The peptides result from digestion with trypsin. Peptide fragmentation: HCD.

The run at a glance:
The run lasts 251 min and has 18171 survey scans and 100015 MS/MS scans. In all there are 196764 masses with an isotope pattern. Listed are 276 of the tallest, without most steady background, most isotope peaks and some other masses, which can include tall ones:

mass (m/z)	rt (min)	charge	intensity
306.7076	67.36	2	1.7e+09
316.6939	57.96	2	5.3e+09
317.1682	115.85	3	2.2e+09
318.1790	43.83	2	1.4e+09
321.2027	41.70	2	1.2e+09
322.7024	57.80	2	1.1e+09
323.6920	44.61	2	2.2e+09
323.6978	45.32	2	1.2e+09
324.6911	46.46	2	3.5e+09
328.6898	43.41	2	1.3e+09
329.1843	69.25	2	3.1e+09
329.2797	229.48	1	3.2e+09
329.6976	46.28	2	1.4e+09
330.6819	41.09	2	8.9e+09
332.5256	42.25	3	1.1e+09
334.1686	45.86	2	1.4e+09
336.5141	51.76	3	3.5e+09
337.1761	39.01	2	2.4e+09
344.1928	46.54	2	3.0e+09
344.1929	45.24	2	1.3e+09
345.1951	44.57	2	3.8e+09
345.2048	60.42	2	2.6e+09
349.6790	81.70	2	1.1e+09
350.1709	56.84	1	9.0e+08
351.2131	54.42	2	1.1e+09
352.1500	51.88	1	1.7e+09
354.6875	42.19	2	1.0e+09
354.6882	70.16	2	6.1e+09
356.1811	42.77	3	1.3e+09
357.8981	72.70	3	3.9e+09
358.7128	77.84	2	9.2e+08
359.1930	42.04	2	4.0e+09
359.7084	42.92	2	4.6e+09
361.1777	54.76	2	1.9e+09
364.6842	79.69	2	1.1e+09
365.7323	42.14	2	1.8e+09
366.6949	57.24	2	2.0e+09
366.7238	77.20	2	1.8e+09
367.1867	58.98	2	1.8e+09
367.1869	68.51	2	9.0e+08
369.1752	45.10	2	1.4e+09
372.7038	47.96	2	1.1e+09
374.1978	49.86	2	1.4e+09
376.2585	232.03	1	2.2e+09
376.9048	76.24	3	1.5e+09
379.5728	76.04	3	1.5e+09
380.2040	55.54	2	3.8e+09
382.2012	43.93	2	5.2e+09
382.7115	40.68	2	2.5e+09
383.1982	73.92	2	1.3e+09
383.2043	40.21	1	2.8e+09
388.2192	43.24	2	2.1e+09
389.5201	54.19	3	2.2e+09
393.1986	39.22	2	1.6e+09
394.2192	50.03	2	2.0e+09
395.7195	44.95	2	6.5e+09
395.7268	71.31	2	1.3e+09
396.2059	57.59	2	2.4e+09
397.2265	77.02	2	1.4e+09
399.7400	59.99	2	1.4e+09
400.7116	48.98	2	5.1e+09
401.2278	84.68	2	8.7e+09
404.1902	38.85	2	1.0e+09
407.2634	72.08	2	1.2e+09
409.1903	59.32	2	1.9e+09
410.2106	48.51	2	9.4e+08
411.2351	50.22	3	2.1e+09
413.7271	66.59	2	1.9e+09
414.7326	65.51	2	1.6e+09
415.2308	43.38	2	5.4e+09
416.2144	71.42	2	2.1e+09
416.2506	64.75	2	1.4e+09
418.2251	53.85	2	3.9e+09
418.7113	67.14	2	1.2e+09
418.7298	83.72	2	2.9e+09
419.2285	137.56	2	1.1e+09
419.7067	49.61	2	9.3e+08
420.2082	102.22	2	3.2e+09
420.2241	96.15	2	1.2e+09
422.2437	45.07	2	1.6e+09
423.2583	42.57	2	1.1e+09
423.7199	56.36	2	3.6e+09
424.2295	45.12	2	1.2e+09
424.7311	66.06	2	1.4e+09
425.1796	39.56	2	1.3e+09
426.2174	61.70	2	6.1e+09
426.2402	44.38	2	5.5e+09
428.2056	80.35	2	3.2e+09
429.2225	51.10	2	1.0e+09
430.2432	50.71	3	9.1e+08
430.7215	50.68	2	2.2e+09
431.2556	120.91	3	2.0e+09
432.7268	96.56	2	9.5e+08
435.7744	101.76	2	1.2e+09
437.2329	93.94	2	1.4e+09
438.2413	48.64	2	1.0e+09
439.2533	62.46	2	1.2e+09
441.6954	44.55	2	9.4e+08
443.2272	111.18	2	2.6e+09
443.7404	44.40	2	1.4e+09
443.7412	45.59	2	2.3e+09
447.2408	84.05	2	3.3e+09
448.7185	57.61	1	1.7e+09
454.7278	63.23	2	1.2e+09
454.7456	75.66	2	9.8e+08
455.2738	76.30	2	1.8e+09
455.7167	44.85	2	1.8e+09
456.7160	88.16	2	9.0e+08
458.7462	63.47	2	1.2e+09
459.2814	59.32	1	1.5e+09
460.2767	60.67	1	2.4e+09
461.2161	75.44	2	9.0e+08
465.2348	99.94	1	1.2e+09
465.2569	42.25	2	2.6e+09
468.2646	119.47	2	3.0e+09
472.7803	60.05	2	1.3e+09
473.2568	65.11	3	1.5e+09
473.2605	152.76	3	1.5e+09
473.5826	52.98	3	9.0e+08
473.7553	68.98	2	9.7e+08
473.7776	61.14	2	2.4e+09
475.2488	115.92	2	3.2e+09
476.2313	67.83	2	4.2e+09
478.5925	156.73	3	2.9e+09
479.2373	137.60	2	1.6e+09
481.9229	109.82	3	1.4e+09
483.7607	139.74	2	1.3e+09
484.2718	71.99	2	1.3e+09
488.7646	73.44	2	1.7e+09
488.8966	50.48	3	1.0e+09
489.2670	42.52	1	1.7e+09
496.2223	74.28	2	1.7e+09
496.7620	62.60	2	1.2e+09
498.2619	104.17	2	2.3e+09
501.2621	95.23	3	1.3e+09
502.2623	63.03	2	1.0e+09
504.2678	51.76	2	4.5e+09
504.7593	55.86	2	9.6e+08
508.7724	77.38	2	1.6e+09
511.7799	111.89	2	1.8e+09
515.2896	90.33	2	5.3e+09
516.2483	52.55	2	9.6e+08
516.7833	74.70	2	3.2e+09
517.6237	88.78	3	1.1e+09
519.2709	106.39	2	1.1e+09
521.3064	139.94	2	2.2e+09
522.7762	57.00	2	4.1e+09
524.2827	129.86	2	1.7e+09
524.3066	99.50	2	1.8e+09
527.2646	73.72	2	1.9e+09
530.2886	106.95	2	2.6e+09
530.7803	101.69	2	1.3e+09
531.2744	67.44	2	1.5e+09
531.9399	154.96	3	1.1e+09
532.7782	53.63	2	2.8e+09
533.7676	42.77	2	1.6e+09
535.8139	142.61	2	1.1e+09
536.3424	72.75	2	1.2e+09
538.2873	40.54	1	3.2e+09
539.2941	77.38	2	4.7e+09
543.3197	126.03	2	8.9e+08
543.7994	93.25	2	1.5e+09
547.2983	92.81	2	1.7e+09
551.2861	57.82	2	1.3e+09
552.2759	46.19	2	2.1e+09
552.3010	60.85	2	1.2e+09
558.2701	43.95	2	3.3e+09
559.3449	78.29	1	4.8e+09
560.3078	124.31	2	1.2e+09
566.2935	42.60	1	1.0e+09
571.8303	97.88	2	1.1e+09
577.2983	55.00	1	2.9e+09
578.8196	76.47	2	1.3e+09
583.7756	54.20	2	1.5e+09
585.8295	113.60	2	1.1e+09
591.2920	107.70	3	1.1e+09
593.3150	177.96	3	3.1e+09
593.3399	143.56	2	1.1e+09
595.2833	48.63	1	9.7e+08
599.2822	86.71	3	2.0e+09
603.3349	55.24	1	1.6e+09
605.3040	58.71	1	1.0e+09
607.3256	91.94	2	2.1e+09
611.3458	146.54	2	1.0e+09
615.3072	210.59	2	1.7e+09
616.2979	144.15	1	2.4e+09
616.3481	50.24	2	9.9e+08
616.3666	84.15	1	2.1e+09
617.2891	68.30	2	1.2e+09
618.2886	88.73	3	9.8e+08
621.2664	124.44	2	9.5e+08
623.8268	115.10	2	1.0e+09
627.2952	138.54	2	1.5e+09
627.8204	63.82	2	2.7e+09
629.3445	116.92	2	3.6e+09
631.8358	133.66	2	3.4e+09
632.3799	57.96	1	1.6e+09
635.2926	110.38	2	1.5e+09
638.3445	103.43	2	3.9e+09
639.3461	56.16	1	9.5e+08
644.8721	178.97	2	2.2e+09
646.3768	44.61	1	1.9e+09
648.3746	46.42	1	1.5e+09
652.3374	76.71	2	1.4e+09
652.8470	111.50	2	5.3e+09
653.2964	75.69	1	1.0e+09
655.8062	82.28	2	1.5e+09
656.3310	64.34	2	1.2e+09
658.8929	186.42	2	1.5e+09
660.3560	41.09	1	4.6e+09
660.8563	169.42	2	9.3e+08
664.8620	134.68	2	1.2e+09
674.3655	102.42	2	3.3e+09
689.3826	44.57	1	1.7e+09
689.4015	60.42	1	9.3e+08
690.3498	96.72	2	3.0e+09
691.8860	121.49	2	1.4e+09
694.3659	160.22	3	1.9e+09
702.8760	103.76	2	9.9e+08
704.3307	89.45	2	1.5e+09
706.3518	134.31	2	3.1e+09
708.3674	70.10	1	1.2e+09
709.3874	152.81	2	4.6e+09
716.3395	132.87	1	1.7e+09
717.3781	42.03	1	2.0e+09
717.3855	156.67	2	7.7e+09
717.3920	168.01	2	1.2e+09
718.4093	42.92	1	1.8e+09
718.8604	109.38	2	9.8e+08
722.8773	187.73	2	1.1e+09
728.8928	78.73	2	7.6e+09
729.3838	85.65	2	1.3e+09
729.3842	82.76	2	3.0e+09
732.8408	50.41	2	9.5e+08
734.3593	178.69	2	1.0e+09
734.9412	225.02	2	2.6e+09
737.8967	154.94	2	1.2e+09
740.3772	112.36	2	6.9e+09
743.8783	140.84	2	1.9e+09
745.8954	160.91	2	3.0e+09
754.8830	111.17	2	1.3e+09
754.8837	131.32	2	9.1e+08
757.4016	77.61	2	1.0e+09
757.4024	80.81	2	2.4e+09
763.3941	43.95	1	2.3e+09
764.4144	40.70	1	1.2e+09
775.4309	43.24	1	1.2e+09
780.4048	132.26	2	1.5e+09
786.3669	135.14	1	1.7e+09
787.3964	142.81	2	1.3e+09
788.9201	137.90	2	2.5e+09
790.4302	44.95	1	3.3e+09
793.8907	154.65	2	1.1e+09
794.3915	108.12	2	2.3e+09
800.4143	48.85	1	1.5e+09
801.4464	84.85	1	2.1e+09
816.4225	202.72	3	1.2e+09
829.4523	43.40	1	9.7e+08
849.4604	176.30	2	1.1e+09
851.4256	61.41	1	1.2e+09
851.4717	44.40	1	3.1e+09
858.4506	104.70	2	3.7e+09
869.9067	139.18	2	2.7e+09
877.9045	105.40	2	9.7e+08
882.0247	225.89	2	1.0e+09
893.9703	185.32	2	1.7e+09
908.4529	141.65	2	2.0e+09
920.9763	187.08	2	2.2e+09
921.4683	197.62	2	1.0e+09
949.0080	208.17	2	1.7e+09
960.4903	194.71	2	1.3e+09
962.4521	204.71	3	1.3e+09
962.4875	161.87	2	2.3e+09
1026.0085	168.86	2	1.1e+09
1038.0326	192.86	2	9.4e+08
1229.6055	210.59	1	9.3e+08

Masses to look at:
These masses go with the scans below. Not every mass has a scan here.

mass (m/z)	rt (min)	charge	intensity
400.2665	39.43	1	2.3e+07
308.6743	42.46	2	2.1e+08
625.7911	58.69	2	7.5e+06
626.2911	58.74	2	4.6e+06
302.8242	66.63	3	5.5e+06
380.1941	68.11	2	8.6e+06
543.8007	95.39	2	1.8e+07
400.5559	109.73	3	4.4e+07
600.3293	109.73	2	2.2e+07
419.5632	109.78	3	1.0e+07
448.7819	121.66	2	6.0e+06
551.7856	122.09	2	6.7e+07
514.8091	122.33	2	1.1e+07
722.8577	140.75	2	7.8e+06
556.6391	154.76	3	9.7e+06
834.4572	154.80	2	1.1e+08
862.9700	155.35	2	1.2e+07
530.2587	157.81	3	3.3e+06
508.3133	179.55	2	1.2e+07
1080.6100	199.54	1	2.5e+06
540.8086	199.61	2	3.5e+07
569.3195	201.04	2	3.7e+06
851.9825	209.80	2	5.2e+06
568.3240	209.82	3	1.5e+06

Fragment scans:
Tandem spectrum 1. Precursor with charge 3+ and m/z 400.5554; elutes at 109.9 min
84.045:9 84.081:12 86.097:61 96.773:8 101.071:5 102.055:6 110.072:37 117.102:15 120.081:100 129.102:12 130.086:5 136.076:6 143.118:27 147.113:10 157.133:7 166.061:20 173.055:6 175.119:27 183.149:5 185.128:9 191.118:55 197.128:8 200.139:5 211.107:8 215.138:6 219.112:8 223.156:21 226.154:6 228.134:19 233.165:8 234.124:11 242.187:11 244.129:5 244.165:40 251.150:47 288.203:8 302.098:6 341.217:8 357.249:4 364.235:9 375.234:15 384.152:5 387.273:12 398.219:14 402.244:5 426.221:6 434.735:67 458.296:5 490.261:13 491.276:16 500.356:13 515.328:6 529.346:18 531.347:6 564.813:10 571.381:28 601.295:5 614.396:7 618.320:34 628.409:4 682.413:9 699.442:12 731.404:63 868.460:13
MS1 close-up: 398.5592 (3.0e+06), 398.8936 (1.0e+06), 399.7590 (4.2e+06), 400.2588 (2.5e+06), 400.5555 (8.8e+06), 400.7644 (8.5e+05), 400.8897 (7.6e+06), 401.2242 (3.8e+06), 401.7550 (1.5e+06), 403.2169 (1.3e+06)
Assigned peaks: {"y1": 175.119, "y3": 375.234, "y4": 490.261, "y5": 618.320, "y6": 731.404, "y7": 868.460, "y7 2+": 434.735, "y8 2+": 491.276, "y9 2+": 564.813, "b2": 219.112, "y5-NH3": 601.295, "y7-NH3 2+": 426.221, "a2": 191.118, "internal-IH-CO": 223.156, "internal-IH": 251.150, "internal-IHI": 364.235, "internal-FIH": 398.219, "imm. Q-NH3": 84.045, "imm. L/I": 86.097, "imm. Q": 101.071, "imm. H": 110.072, "imm. F": 120.081}
Peptide matches:
  AFIHIQDTVR (confidence 99%)

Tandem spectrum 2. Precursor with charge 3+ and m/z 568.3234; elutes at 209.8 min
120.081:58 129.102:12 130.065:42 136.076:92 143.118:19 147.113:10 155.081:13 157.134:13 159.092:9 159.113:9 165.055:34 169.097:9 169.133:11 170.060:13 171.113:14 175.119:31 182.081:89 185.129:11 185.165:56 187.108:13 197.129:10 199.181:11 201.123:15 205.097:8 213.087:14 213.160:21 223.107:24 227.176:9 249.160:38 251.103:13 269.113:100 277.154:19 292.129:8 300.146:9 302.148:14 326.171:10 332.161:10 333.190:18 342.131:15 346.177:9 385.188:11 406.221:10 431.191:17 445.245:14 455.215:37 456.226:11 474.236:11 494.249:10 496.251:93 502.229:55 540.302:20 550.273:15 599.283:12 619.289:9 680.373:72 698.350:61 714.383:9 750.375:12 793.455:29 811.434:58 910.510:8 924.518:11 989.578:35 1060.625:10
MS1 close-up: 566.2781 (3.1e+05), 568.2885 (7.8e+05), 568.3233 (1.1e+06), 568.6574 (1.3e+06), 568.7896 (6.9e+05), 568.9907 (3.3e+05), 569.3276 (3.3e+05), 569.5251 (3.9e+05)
Assigned peaks: {"y1": 175.119, "y3": 333.190, "y4": 496.251, "y6": 680.373, "y7": 793.455, "y9": 989.578, "y10": 1060.625, "b2": 213.160, "b7": 714.383, "b8": 811.434, "b9": 910.510, "a2": 185.165, "internal-PGF": 302.148, "internal-PGFE": 431.191, "internal-PGFEA": 502.229, "internal-PGFEAP": 599.283, "imm. F": 120.081, "imm. Y": 136.076}
Peptide matches:
  LVPGFEAPVLLAYSAR (confidence 99%)

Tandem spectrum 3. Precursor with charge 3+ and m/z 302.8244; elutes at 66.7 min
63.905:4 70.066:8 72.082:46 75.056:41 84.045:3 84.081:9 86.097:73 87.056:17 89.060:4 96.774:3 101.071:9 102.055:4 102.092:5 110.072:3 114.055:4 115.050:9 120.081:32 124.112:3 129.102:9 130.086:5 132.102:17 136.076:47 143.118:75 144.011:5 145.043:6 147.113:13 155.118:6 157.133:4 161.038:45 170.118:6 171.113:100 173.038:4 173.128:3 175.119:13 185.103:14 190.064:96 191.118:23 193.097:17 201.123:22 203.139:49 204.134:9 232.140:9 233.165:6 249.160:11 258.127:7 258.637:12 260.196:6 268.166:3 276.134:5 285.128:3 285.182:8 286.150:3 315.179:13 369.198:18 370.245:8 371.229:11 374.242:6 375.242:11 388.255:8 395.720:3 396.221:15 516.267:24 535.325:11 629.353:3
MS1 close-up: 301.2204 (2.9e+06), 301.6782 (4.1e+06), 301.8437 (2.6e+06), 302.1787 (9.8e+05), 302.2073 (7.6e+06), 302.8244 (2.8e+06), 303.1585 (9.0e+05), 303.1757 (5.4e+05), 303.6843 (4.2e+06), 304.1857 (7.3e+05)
Assigned peaks: {"y1": 175.119, "y2": 232.140, "y3": 369.198, "y3 2+": 185.103, "y4": 516.267, "y4 2+": 258.637, "y5": 629.353, "y5 2+": 315.179, "b2": 115.050, "a2": 87.056, "imm. L/I": 86.097, "imm. H": 110.072, "imm. F": 120.081, "imm. Y": 136.076}
Peptide matches:
  GGYIFHGR (confidence 99%)

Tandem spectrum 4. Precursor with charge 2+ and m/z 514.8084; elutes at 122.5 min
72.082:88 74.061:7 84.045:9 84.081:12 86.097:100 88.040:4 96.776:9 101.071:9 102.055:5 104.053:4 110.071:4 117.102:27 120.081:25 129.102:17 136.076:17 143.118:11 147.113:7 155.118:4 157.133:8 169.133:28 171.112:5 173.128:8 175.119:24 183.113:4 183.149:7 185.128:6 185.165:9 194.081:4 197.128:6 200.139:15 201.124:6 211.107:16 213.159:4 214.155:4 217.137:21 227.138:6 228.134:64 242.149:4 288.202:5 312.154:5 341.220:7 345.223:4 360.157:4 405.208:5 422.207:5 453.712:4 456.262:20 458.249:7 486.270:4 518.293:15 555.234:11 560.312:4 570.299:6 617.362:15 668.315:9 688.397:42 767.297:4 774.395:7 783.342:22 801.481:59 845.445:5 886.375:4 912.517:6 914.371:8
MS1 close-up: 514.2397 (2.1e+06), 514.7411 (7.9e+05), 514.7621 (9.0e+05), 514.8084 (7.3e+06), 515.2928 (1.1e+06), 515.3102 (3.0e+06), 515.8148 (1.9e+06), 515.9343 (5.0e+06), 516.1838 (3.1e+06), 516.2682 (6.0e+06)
Assigned peaks: no assignments
Peptide matches: no peptide assigned

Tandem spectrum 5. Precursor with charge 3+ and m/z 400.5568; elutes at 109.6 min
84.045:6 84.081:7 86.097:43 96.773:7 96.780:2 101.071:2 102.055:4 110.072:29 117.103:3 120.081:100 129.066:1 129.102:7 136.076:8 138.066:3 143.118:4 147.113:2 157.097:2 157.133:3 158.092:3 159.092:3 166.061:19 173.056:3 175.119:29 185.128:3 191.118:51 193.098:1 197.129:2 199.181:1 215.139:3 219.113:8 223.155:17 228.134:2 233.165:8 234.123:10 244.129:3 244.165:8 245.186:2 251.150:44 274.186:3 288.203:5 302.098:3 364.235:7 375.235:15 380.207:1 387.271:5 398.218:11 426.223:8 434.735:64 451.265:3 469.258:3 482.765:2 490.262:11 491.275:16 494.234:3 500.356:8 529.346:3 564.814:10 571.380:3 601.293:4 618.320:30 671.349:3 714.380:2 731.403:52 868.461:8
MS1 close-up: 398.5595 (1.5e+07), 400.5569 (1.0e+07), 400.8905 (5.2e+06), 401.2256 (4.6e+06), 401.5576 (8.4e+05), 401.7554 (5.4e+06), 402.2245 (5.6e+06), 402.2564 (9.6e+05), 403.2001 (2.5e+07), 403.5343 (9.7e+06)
The same precursor as scan 1 and at about the same time. Recurring here: scan 1's y3, y4, y5, y6, y7, y7 2+, y8 2+ and y9 2+.
Assigned peaks: {"y1": 175.119, "y2": 274.186, "y3": 375.235, "y4": 490.262, "y5": 618.320, "y6": 731.403, "y7": 868.461, "y7 2+": 434.735, "y8 2+": 491.275, "y9 2+": 564.814, "b2": 219.113, "b4": 469.258, "y1-NH3": 158.092, "y5-NH3": 601.293, "y6-NH3": 714.380, "y7-NH3 2+": 426.223, "y8-NH3 2+": 482.765, "a2": 191.118, "internal-IH-CO": 223.155, "internal-IH": 251.150, "internal-IHI": 364.235, "internal-FIH": 398.218, "internal-HIQD": 494.234, "imm. Q-NH3": 84.045, "imm. L/I": 86.097, "imm. Q": 101.071, "imm. H": 110.072, "imm. F": 120.081}
Peptide matches:
  AFIHIQDTVR (confidence 99%)

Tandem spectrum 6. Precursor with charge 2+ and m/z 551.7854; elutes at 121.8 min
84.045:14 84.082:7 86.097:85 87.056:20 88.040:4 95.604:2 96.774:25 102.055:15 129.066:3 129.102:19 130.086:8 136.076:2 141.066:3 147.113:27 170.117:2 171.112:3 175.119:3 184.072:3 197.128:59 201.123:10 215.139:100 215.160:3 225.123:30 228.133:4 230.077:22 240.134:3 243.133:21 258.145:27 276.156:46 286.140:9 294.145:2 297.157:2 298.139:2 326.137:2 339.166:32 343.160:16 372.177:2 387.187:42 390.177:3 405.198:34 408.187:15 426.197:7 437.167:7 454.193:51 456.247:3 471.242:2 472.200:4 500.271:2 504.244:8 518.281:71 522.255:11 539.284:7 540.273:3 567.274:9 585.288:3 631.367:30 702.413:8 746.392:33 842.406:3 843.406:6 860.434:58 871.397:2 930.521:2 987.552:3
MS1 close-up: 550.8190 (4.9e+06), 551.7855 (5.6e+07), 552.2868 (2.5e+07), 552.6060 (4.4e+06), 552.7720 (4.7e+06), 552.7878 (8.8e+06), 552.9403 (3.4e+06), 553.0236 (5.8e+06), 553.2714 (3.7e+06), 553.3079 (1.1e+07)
Assigned peaks: {"y1": 147.113, "y2": 276.156, "y3": 405.198, "y4": 518.281, "y5": 631.367, "y6": 746.392, "y7": 860.434, "b2": 243.133, "b4": 472.200, "b5": 585.288, "y1-H2O": 129.102, "y1-NH3": 130.086, "y2-H2O": 258.145, "y3-H2O": 387.187, "y4-H2O": 500.271, "y7-NH3": 843.406, "b2-H2O": 225.123, "b3-H2O": 339.166, "b4-H2O": 454.193, "b5-H2O": 567.274, "a1": 102.055, "a2": 215.139, "internal-LN": 228.133, "internal-ND": 230.077, "internal-LND": 343.160, "internal-LEE": 372.177, "internal-LNDL": 456.247, "internal-DLLE": 471.242, "imm. E-H2O": 84.045, "imm. K-NH3": 84.082, "imm. L/I": 86.097, "imm. N": 87.056, "imm. D": 88.040}
Peptide matches:
  ELNDLLEEK (confidence 99%)

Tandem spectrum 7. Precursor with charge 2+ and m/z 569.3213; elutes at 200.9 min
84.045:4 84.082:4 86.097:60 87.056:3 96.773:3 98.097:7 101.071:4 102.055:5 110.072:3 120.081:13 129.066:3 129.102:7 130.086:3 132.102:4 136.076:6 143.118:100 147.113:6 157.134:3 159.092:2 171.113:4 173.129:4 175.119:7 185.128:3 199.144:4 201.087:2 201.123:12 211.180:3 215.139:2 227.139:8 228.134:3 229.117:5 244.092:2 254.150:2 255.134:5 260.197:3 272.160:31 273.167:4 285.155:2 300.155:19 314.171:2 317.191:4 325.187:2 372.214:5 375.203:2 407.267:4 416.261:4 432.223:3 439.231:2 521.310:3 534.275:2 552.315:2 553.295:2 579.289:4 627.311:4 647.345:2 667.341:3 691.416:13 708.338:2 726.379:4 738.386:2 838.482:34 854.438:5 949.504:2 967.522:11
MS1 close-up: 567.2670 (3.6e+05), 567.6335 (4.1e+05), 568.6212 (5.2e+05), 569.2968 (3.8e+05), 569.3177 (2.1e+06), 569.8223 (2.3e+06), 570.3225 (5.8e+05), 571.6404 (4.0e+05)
Assigned peaks: {"y1": 147.113, "y2": 260.197, "y3": 407.267, "y4": 521.310, "y6": 691.416, "y7": 838.482, "y8": 967.522, "b1": 171.113, "b2": 300.155, "y1-H2O": 129.102, "y1-NH3": 130.086, "a1": 143.118, "a2": 272.160, "internal-LN": 228.134, "internal-GLN": 285.155, "internal-LNF": 375.203, "internal-FGLN": 432.223, "imm. E-H2O": 84.045, "imm. K-NH3": 84.082, "imm. L/I": 86.097, "imm. N": 87.056, "imm. E": 102.055, "imm. F": 120.081}
Peptide matches:
  (+57.02)-LEFGLNFLK (confidence 85%)

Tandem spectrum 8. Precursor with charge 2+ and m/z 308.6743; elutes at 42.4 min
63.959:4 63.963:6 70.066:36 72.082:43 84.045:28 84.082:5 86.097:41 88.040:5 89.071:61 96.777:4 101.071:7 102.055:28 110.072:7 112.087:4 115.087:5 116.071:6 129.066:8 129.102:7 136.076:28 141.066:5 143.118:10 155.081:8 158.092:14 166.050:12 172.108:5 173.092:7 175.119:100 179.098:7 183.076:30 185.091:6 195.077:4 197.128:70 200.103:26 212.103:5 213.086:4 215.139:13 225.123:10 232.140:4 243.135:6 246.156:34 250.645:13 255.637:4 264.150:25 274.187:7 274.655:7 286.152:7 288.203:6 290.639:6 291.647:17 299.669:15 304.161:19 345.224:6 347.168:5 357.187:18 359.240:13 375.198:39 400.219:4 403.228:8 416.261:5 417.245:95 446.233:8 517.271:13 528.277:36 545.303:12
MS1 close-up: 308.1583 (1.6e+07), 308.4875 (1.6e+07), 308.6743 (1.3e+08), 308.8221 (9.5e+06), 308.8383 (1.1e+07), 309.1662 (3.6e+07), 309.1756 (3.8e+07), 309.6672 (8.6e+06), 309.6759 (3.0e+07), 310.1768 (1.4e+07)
Assigned peaks: {"y5": 375.198, "y6": 446.233, "y7": 545.303, "y1-H2O": 129.102, "y7-NH3": 528.277, "a2": 143.118, "precursor-H2O 2+": 299.669, "imm. V": 72.082, "imm. K-NH3": 84.082}
Peptide matches:
  AVAGGGGK (confidence 65%)

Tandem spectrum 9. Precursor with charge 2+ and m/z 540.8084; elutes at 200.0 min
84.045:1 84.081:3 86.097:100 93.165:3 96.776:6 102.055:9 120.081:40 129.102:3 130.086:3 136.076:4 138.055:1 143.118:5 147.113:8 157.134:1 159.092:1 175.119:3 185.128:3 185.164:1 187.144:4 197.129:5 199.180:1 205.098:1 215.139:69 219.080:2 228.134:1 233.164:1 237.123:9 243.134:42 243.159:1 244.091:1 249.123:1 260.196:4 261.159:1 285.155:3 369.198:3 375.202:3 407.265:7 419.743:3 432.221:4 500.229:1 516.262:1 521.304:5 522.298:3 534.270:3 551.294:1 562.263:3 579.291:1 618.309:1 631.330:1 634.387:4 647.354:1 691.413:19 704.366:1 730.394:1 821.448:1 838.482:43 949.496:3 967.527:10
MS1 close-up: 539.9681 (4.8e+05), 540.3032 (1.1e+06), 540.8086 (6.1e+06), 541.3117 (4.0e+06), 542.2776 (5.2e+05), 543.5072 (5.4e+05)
Relative to scan 7, the neutral mass is about 57.03 Da lighter. Recurring here: scan 7's y1, y2, y3, y4, y6, y7 and y8. Moved by the same mass: scan 7's b2 to 243.134.
Assigned peaks: {"y1": 147.113, "y2": 260.196, "y3": 407.265, "y4": 521.304, "y4 2+": 261.159, "y5": 634.387, "y6": 691.413, "y7": 838.482, "y7 2+": 419.743, "y8": 967.527, "b2": 243.134, "y1-H2O": 129.102, "y1-NH3": 130.086, "y7-NH3": 821.448, "a2": 215.139, "internal-FG": 205.098, "internal-LN": 228.134, "internal-GLN": 285.155, "internal-LNF": 375.202, "internal-FGLN": 432.221, "imm. E-H2O": 84.045, "imm. K-NH3": 84.081, "imm. L/I": 86.097, "imm. E": 102.055, "imm. F": 120.081}
Peptide matches:
  LEFGLNFLK (confidence 99%)

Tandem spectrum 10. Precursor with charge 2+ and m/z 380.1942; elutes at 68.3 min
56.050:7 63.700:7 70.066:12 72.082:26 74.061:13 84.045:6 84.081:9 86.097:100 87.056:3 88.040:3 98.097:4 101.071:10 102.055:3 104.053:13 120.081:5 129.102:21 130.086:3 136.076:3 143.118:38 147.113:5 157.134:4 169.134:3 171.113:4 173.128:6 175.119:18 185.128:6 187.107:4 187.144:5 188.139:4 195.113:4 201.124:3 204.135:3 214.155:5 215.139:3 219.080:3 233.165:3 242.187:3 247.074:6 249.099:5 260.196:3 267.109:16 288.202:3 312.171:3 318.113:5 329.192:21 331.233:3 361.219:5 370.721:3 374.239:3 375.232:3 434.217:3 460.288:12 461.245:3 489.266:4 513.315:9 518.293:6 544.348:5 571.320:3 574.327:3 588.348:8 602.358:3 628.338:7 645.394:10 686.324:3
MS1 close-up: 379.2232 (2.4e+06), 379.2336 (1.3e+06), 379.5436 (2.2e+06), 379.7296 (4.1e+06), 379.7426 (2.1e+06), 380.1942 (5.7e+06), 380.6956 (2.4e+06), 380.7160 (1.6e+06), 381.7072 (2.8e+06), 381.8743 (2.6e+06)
Assigned peaks: {"y1": 175.119, "y3": 329.192, "y5": 513.315, "y6": 628.338, "b2": 247.074, "b3": 318.113, "y3-NH3": 312.171, "a2": 219.080, "imm. P": 70.066, "imm. L/I": 86.097, "imm. D": 88.040, "imm. M": 104.053}
Peptide matches:
  MDAIPGR (confidence 95%)

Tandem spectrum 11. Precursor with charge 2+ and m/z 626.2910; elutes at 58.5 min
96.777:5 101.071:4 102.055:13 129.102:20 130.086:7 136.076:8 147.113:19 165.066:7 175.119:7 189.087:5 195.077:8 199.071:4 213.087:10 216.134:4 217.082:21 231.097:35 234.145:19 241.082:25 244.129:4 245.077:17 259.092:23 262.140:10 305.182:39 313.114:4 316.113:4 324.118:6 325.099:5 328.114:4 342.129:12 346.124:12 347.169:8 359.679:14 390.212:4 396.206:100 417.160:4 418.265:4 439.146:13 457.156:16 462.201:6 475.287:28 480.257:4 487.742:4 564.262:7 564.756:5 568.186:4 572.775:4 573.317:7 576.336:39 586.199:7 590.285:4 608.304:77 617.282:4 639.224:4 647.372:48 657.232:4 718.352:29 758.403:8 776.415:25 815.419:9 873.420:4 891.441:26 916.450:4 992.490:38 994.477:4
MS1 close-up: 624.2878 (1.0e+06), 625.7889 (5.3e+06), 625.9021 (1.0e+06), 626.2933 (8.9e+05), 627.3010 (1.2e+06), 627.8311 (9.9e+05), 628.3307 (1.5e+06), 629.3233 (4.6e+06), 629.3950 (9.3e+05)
Assigned peaks: {"y1": 147.113, "y2": 234.145, "y3": 305.182, "y4": 418.265, "y5": 475.287, "y6": 576.336, "y7": 647.372, "y8": 776.415, "y9": 891.441, "y10": 992.490, "b2": 259.092, "y1-H2O": 129.102, "y1-NH3": 130.086, "y2-H2O": 216.134, "y8-H2O": 758.403, "y10-H2O 2+": 487.742, "b2-H2O": 241.082, "b3-H2O": 342.129, "b4-H2O": 457.156, "b5-H2O": 586.199, "b6-H2O": 657.232, "a1": 102.055, "a2": 231.097, "precursor-NH3 2+": 617.282, "internal-TD-CO": 189.087, "internal-TD-H2O": 199.071, "internal-TD": 217.082, "internal-DE": 245.077, "internal-DEA": 316.113, "internal-ETD-H2O": 328.114, "internal-ETD": 346.124, "internal-TDEA": 417.160}
Peptide matches:
  EETDEATGIASK selected as M+1 (confidence 99%)

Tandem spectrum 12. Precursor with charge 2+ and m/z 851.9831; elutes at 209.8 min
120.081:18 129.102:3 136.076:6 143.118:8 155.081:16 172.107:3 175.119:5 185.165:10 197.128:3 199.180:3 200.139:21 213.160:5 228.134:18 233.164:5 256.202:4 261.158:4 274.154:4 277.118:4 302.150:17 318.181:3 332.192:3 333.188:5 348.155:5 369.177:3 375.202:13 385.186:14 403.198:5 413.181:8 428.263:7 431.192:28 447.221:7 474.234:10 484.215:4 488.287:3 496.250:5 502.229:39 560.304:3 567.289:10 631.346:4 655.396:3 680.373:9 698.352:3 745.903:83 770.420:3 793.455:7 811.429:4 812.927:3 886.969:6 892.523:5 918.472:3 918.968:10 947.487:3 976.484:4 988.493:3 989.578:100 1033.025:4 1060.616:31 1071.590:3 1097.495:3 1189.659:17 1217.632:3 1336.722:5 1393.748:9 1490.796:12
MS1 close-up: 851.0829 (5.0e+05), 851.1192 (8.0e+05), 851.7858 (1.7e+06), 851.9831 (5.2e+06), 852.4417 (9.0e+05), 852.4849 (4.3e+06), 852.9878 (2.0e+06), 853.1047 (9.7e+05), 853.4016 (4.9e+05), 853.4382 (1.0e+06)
Same neutral mass as scan 2, at another charge and at about the same time. Recurring here: that scan's b8, y1, y3, y4, y6, y7, y9 and y10.
Assigned peaks: {"y1": 175.119, "y3": 333.188, "y4": 496.250, "y5": 567.289, "y6": 680.373, "y7": 793.455, "y8": 892.523, "y9": 989.578, "y10": 1060.616, "y11": 1189.659, "y12": 1336.722, "y13": 1393.748, "y14": 1490.796, "y14 2+": 745.903, "b2": 213.160, "b8": 811.429, "a2": 185.165, "internal-PG": 155.081, "internal-VP": 197.128, "internal-FE": 277.118, "internal-PGF": 302.150, "internal-FEA": 348.155, "internal-PGFE": 431.192, "internal-PGFEA": 502.229, "imm. F": 120.081, "imm. Y": 136.076}
Peptide matches:
  LVPGFEAPVLLAYSAR (confidence 99%)

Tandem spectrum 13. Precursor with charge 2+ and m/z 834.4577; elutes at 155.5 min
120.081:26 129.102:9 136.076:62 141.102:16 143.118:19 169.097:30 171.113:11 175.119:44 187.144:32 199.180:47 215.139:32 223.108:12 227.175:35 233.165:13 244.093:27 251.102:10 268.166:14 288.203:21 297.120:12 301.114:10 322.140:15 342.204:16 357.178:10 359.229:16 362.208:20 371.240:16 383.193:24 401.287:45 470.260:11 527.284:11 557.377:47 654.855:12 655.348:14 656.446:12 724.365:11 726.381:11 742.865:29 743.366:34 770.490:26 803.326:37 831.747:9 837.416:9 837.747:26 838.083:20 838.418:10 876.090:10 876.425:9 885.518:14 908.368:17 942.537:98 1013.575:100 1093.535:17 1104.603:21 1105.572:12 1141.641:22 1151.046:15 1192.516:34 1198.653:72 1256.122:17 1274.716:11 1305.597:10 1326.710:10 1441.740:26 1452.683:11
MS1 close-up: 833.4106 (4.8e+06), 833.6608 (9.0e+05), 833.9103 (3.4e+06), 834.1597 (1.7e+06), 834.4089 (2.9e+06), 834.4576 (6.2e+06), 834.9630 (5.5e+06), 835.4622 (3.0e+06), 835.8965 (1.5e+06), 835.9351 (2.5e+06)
Assigned peaks: {"y1": 175.119, "y2": 288.203, "y3": 401.287, "y5": 557.377, "y6": 656.446, "y7": 770.490, "y8": 885.518, "y9": 942.537, "y10": 1013.575, "y11": 1141.641, "y12": 1198.653, "y13": 1326.710, "y14": 1441.740, "b2": 227.175, "b3": 342.204, "b4": 470.260, "b5": 527.284, "b6": 655.348, "b7": 726.381, "y13-H2O 2+": 654.855, "b11-H2O": 1093.535, "a2": 199.180, "internal-DQ": 244.093, "internal-DQG": 301.114, "internal-LDQ": 357.178}
Peptide matches:
  LLDQGQAGDNVGVLLR (confidence 99%)

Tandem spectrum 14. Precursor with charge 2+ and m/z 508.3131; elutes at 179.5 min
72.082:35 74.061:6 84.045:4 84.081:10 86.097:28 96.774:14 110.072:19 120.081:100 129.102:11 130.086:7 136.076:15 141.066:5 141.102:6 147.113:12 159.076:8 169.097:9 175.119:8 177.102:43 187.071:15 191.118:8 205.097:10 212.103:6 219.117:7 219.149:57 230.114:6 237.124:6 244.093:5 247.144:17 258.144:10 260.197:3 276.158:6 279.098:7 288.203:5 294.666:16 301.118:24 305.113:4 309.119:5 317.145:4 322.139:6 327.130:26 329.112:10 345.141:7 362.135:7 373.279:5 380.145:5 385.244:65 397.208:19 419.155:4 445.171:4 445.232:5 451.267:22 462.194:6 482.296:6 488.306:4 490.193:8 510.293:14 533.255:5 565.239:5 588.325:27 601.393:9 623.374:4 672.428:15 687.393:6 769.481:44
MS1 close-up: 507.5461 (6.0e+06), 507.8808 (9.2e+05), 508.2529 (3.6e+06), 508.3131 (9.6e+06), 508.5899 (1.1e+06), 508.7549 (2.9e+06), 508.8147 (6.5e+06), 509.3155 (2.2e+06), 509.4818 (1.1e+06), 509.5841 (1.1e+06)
Assigned peaks: {"y1": 147.113, "y2": 260.197, "y3": 373.279, "y4": 488.306, "y5": 601.393, "y6": 672.428, "y7": 769.481, "y7 2+": 385.244, "b2": 247.144, "y1-H2O": 129.102, "y1-NH3": 130.086, "a2": 219.149, "internal-PA-CO": 141.102, "internal-PA": 169.097, "internal-PAID": 397.208, "internal-PAIDI": 510.293, "internal-PAIDIL": 623.374, "imm. V": 72.082, "imm. K-NH3": 84.081, "imm. L/I": 86.097, "imm. F": 120.081}
Peptide matches:
  VFPAIDILK (confidence 99%)

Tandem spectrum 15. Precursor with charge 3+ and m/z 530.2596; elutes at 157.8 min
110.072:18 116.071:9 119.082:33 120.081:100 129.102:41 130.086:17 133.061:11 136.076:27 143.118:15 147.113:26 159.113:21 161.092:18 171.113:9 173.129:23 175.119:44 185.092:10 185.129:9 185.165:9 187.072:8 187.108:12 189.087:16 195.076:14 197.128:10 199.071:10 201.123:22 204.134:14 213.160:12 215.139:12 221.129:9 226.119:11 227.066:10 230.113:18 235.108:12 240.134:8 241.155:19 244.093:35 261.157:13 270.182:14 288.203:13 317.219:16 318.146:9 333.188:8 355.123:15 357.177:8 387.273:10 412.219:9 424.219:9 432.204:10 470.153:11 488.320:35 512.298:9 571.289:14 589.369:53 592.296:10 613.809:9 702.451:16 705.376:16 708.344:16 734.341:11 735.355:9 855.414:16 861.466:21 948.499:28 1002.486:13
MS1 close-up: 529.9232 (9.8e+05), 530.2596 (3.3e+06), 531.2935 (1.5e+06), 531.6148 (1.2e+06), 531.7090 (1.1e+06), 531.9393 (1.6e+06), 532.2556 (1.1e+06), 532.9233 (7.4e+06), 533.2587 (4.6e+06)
Assigned peaks: {"y1": 147.113, "y2": 261.157, "y3": 424.219, "y4": 571.289, "y5": 708.344, "y6": 855.414, "y7": 1002.486, "b2": 230.113, "y1-H2O": 129.102, "y1-NH3": 130.086, "y9-NH3 2+": 613.809, "internal-DQL": 357.177, "internal-FFH": 432.204, "imm. H": 110.072, "imm. F": 120.081, "imm. Y": 136.076}
Peptide matches:
  TQDQLFFHFYNK selected as M+1 (confidence 99%)

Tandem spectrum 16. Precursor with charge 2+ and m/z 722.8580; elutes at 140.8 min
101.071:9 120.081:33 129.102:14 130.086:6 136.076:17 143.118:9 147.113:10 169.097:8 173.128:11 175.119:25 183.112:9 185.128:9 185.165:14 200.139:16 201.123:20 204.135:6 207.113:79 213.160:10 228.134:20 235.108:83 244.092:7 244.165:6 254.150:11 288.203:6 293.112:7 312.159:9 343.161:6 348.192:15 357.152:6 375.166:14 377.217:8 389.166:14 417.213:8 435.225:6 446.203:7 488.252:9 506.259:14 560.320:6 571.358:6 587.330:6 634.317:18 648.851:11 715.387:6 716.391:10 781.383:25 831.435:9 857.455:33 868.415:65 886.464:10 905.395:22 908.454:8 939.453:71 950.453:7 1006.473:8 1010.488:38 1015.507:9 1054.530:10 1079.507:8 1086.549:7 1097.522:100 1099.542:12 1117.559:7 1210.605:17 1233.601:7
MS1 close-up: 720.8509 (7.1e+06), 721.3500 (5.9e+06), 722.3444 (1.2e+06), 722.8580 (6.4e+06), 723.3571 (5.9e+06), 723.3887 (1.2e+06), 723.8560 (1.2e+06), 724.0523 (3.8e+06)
Assigned peaks: {"y1": 175.119, "y3": 377.217, "y5": 634.317, "y6": 781.383, "y7": 868.415, "y9": 1010.488, "y10": 1097.522, "y11": 1210.605, "b2": 235.108, "b3": 348.192, "b4": 435.225, "b5": 506.259, "b9": 939.453, "y10-H2O": 1079.507, "b4-H2O": 417.213, "b5-H2O": 488.252, "a2": 207.113, "internal-IS-CO": 173.128, "internal-IS-H2O": 183.112, "internal-IS": 201.123, "imm. Q": 101.071, "imm. F": 120.081}
Peptide matches:
  SFISAASFQETTR (confidence 99%)

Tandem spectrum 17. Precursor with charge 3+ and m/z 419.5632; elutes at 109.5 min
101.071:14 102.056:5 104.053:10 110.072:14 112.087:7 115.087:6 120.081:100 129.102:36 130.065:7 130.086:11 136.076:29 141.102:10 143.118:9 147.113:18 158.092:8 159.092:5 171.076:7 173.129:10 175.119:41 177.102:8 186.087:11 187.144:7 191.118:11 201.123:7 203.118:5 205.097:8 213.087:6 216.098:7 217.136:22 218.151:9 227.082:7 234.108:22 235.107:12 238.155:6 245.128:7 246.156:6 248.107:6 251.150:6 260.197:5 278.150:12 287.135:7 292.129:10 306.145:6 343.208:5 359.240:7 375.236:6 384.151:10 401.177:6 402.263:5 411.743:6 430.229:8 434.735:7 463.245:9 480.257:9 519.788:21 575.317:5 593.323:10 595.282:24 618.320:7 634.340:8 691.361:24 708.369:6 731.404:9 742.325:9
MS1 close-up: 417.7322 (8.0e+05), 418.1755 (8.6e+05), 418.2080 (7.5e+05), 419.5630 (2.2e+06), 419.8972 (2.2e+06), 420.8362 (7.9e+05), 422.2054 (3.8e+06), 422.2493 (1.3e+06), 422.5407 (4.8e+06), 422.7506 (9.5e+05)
Relative to scan 5, this peptide measures about 57.02 Da heavier. The peaks in common include scan 5's y1, y3, y5 and y6. Shifted by that mass, divided by the ion's charge: scan 5's y7 2+ to 463.245, y8 2+ to 519.788, y9 2+ to 593.323.
Assigned peaks: {"y1": 175.119, "y3": 375.236, "y5": 618.320, "y6": 731.404, "y7 2+": 463.245, "y8 2+": 519.788, "y9 2+": 593.323, "y1-NH3": 158.092, "a2": 191.118, "imm. Q": 101.071, "imm. H": 110.072, "imm. R-NH3": 112.087, "imm. F": 120.081}
Peptide matches:
  AFIH(+57.02)IQDTVR (confidence 70%)

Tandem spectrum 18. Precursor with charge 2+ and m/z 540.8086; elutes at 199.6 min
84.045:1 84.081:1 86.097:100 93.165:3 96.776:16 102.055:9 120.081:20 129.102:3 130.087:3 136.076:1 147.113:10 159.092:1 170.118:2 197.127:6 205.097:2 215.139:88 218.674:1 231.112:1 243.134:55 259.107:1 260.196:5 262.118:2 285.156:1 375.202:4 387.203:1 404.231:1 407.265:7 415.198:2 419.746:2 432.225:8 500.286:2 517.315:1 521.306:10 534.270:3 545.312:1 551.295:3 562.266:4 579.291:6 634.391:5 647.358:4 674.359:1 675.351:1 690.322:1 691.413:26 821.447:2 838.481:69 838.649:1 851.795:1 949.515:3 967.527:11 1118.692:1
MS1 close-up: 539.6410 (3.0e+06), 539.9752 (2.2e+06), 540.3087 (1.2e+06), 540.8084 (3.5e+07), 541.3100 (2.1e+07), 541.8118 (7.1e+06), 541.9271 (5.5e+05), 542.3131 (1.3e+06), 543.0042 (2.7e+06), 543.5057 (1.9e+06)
Same precursor as scan 9 and at about the same time. Recurring here: that scan's y2, y3, y4, y5, y6, y7, y7 2+ and y8.
Assigned peaks: {"y1": 147.113, "y2": 260.196, "y3": 407.265, "y4": 521.306, "y5": 634.391, "y6": 691.413, "y7": 838.481, "y7 2+": 419.746, "y8": 967.527, "b2": 243.134, "y1-H2O": 129.102, "y1-NH3": 130.087, "y7-NH3": 821.447, "y8-H2O": 949.515, "a2": 215.139, "internal-FG": 205.097, "internal-NF": 262.118, "internal-GLN": 285.156, "internal-LNF": 375.202, "internal-FGLN": 432.225, "imm. E-H2O": 84.045, "imm. K-NH3": 84.081, "imm. L/I": 86.097, "imm. E": 102.055, "imm. F": 120.081}
Peptide matches:
  LEFGLNFLK (confidence 99%)

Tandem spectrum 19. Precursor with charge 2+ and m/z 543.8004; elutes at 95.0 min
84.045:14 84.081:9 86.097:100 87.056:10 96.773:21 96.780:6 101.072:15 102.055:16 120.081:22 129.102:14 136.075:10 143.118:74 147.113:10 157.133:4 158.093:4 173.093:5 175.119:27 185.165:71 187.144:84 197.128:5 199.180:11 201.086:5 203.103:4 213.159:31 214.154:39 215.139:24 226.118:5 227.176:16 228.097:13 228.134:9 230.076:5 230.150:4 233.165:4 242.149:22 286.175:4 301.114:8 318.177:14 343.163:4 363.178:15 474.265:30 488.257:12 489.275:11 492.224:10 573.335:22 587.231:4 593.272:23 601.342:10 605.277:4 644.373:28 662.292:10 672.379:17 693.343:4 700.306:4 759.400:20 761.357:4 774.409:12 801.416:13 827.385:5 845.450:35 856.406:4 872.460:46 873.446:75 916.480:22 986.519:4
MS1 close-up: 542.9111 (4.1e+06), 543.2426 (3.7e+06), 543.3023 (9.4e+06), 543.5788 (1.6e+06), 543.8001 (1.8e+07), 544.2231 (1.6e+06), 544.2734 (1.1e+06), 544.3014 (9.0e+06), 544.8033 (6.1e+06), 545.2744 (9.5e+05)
Assigned peaks: {"y1": 175.119, "y4": 474.265, "y5": 573.335, "y6": 644.373, "y7": 759.400, "y8": 873.446, "y9": 986.519, "b2": 213.159, "y1-NH3": 158.093, "y8-NH3": 856.406, "a2": 185.165, "internal-AVG": 228.134, "internal-NDA": 301.114, "internal-LND": 343.163, "imm. E-H2O": 84.045, "imm. L/I": 86.097, "imm. N": 87.056, "imm. E": 102.055}
Peptide matches:
  VLNDAVGIER selected as M+1 (confidence 98%)
Looks chimeric with: TIAEAINQAR (2+), giving b2 215.139, b3 286.175, y4 488.257, y5 601.342, y6 672.379, y7 801.416, y8 872.460

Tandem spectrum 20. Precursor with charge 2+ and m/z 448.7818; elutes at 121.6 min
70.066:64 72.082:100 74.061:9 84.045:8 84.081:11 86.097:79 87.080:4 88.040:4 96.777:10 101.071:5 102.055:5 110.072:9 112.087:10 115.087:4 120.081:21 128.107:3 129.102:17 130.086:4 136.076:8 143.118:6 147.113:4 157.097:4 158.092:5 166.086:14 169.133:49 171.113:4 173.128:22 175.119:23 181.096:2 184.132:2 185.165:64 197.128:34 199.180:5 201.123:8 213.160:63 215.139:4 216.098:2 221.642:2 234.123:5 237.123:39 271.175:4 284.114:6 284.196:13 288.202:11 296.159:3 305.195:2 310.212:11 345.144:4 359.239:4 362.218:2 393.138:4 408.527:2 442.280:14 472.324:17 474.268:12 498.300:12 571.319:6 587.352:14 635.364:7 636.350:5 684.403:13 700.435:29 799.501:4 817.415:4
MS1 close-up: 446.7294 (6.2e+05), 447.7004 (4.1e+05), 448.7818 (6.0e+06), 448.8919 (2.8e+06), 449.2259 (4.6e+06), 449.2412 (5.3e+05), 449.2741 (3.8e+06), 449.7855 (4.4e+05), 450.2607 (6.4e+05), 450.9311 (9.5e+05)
Assigned peaks: {"y1": 175.119, "y3": 359.239, "y5": 571.319, "y6": 684.403, "b2": 213.160, "y1-NH3": 158.092, "a2": 185.165, "imm. P": 70.066, "imm. V": 72.082, "imm. L/I": 86.097, "imm. D": 88.040, "imm. R-NH3": 112.087}
Peptide matches:
  VIIDPIAR (confidence 35%)

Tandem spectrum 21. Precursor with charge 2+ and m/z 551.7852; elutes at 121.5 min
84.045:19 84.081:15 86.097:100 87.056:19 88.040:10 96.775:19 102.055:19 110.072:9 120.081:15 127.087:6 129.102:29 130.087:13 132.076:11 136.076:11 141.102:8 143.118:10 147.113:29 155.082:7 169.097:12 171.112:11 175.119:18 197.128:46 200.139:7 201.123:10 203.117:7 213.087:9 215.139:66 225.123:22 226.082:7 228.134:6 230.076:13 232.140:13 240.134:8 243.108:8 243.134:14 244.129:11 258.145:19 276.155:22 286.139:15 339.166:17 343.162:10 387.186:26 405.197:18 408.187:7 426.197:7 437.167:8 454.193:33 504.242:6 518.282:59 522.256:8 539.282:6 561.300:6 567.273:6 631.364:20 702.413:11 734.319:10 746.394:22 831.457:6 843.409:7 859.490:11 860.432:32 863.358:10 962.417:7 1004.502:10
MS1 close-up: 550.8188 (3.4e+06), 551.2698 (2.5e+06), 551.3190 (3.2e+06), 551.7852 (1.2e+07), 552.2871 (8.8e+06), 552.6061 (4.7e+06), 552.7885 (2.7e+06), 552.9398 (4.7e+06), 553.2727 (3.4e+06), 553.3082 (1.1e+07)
The same precursor as scan 6 and at about the same time. Recurring here: scan 6's b2, y1, y2, y3, y4, y5, y6 and y7.
Assigned peaks: {"y1": 147.113, "y2": 276.155, "y3": 405.197, "y4": 518.282, "y5": 631.364, "y6": 746.394, "y7": 860.432, "b2": 243.134, "y1-H2O": 129.102, "y1-NH3": 130.087, "y2-H2O": 258.145, "y3-H2O": 387.186, "y7-NH3": 843.409, "b2-H2O": 225.123, "b3-H2O": 339.166, "b4-H2O": 454.193, "b5-H2O": 567.273, "a1": 102.055, "a2": 215.139, "internal-LN-CO": 200.139, "internal-LN": 228.134, "internal-ND": 230.076, "internal-LND": 343.162, "imm. E-H2O": 84.045, "imm. K-NH3": 84.081, "imm. L/I": 86.097, "imm. N": 87.056, "imm. D": 88.040}
Peptide matches:
  ELNDLLEEK (confidence 99%)

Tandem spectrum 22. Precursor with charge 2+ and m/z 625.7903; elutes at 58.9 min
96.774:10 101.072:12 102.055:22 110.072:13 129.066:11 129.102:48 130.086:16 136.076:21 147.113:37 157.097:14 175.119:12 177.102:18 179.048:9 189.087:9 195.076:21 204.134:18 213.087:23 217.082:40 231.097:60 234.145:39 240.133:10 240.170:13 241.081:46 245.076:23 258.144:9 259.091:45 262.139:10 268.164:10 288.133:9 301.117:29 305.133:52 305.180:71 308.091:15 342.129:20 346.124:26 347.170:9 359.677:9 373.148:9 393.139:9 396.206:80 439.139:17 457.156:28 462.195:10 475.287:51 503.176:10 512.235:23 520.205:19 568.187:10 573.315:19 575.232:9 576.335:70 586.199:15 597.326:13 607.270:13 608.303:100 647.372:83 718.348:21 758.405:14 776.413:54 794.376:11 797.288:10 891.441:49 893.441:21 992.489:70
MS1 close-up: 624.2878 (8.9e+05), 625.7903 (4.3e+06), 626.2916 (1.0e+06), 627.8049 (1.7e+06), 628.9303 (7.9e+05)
Assigned peaks: {"y1": 147.113, "y2": 234.145, "y3": 305.180, "y5": 475.287, "y6": 576.335, "y7": 647.372, "y8": 776.413, "y9": 891.441, "y10": 992.489, "b2": 259.091, "y1-H2O": 129.102, "y1-NH3": 130.086, "y8-H2O": 758.405, "b2-H2O": 241.081, "b3-H2O": 342.129, "b4-H2O": 457.156, "b5-H2O": 586.199, "a1": 102.055, "a2": 231.097, "internal-TD-CO": 189.087, "internal-TD": 217.082, "internal-DE": 245.076, "internal-ETD": 346.124}
Peptide matches:
  EETDEATGIASK (confidence 99%)

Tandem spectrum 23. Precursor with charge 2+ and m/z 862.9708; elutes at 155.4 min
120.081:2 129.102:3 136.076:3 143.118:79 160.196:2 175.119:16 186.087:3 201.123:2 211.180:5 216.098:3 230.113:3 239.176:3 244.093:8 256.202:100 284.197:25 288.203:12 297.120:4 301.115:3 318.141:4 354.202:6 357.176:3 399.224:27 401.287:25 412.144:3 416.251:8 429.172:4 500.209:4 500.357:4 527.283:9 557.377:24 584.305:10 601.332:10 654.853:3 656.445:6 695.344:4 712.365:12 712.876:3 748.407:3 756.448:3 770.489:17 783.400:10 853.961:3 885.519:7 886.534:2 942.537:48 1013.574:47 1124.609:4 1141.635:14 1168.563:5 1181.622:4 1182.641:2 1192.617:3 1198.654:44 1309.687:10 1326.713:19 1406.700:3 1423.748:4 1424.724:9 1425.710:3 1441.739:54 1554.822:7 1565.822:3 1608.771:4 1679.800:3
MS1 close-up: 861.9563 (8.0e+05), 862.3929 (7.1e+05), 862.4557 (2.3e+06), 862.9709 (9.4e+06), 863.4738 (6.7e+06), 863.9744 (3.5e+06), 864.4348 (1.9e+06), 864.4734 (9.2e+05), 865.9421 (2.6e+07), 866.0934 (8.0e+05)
Compared with scan 13, this peptide measures about 57.03 Da heavier. Recurring here: scan 13's y7, y8, y9, y10, y11, y12, y13 and y14. Moved by the same mass: that scan's b2 to 284.197, b3 to 399.224, b4 to 527.283, b5 to 584.305, b6 to 712.365.
Assigned peaks: {"y1": 175.119, "y2": 288.203, "y3": 401.287, "y4": 500.357, "y5": 557.377, "y6": 656.445, "y7": 770.489, "y8": 885.519, "y9": 942.537, "y10": 1013.574, "y11": 1141.635, "y12": 1198.654, "y13": 1326.713, "y14": 1441.739, "y15": 1554.822, "b2": 284.197, "b3": 399.224, "b4": 527.283, "b5": 584.305, "b6": 712.365, "b7": 783.400, "b11": 1168.563, "y11-NH3": 1124.609, "y12-NH3": 1181.622, "y13-NH3": 1309.687, "y13-H2O 2+": 654.853, "y14-NH3": 1424.724, "a1": 143.118, "a2": 256.202, "precursor-H2O 2+": 853.961, "internal-QG": 186.087, "internal-DQ-CO": 216.098, "internal-DQ": 244.093, "internal-DQG": 301.115, "internal-LDQ": 357.176, "internal-DQGQ": 429.172}
Peptide matches:
  (+57.02)-LLDQGQAGDNVGVLLR (confidence 65%)

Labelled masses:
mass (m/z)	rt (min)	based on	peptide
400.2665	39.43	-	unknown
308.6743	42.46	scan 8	AVAGGGGK (uncertain)
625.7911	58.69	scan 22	EETDEATGIASK
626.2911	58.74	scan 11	EETDEATGIASK selected as M+1
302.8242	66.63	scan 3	GGYIFHGR
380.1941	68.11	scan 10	MDAIPGR
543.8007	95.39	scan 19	VLNDAVGIER selected as M+1
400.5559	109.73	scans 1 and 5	AFIHIQDTVR
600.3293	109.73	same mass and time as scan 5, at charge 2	AFIHIQDTVR
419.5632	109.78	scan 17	AFIH(+57.02)IQDTVR (uncertain)
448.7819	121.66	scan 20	VIIDPIAR (only a guess)
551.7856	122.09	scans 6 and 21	ELNDLLEEK
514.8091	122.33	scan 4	unknown
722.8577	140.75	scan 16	SFISAASFQETTR
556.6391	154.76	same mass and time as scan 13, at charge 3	LLDQGQAGDNVGVLLR
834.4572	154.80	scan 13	LLDQGQAGDNVGVLLR
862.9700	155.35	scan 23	(+57.02)-LLDQGQAGDNVGVLLR (uncertain)
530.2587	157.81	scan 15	TQDQLFFHFYNK selected as M+1
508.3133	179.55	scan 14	VFPAIDILK
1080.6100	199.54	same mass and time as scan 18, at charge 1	LEFGLNFLK
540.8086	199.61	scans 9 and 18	LEFGLNFLK
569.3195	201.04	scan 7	(+57.02)-LEFGLNFLK
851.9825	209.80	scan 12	LVPGFEAPVLLAYSAR
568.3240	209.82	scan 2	LVPGFEAPVLLAYSAR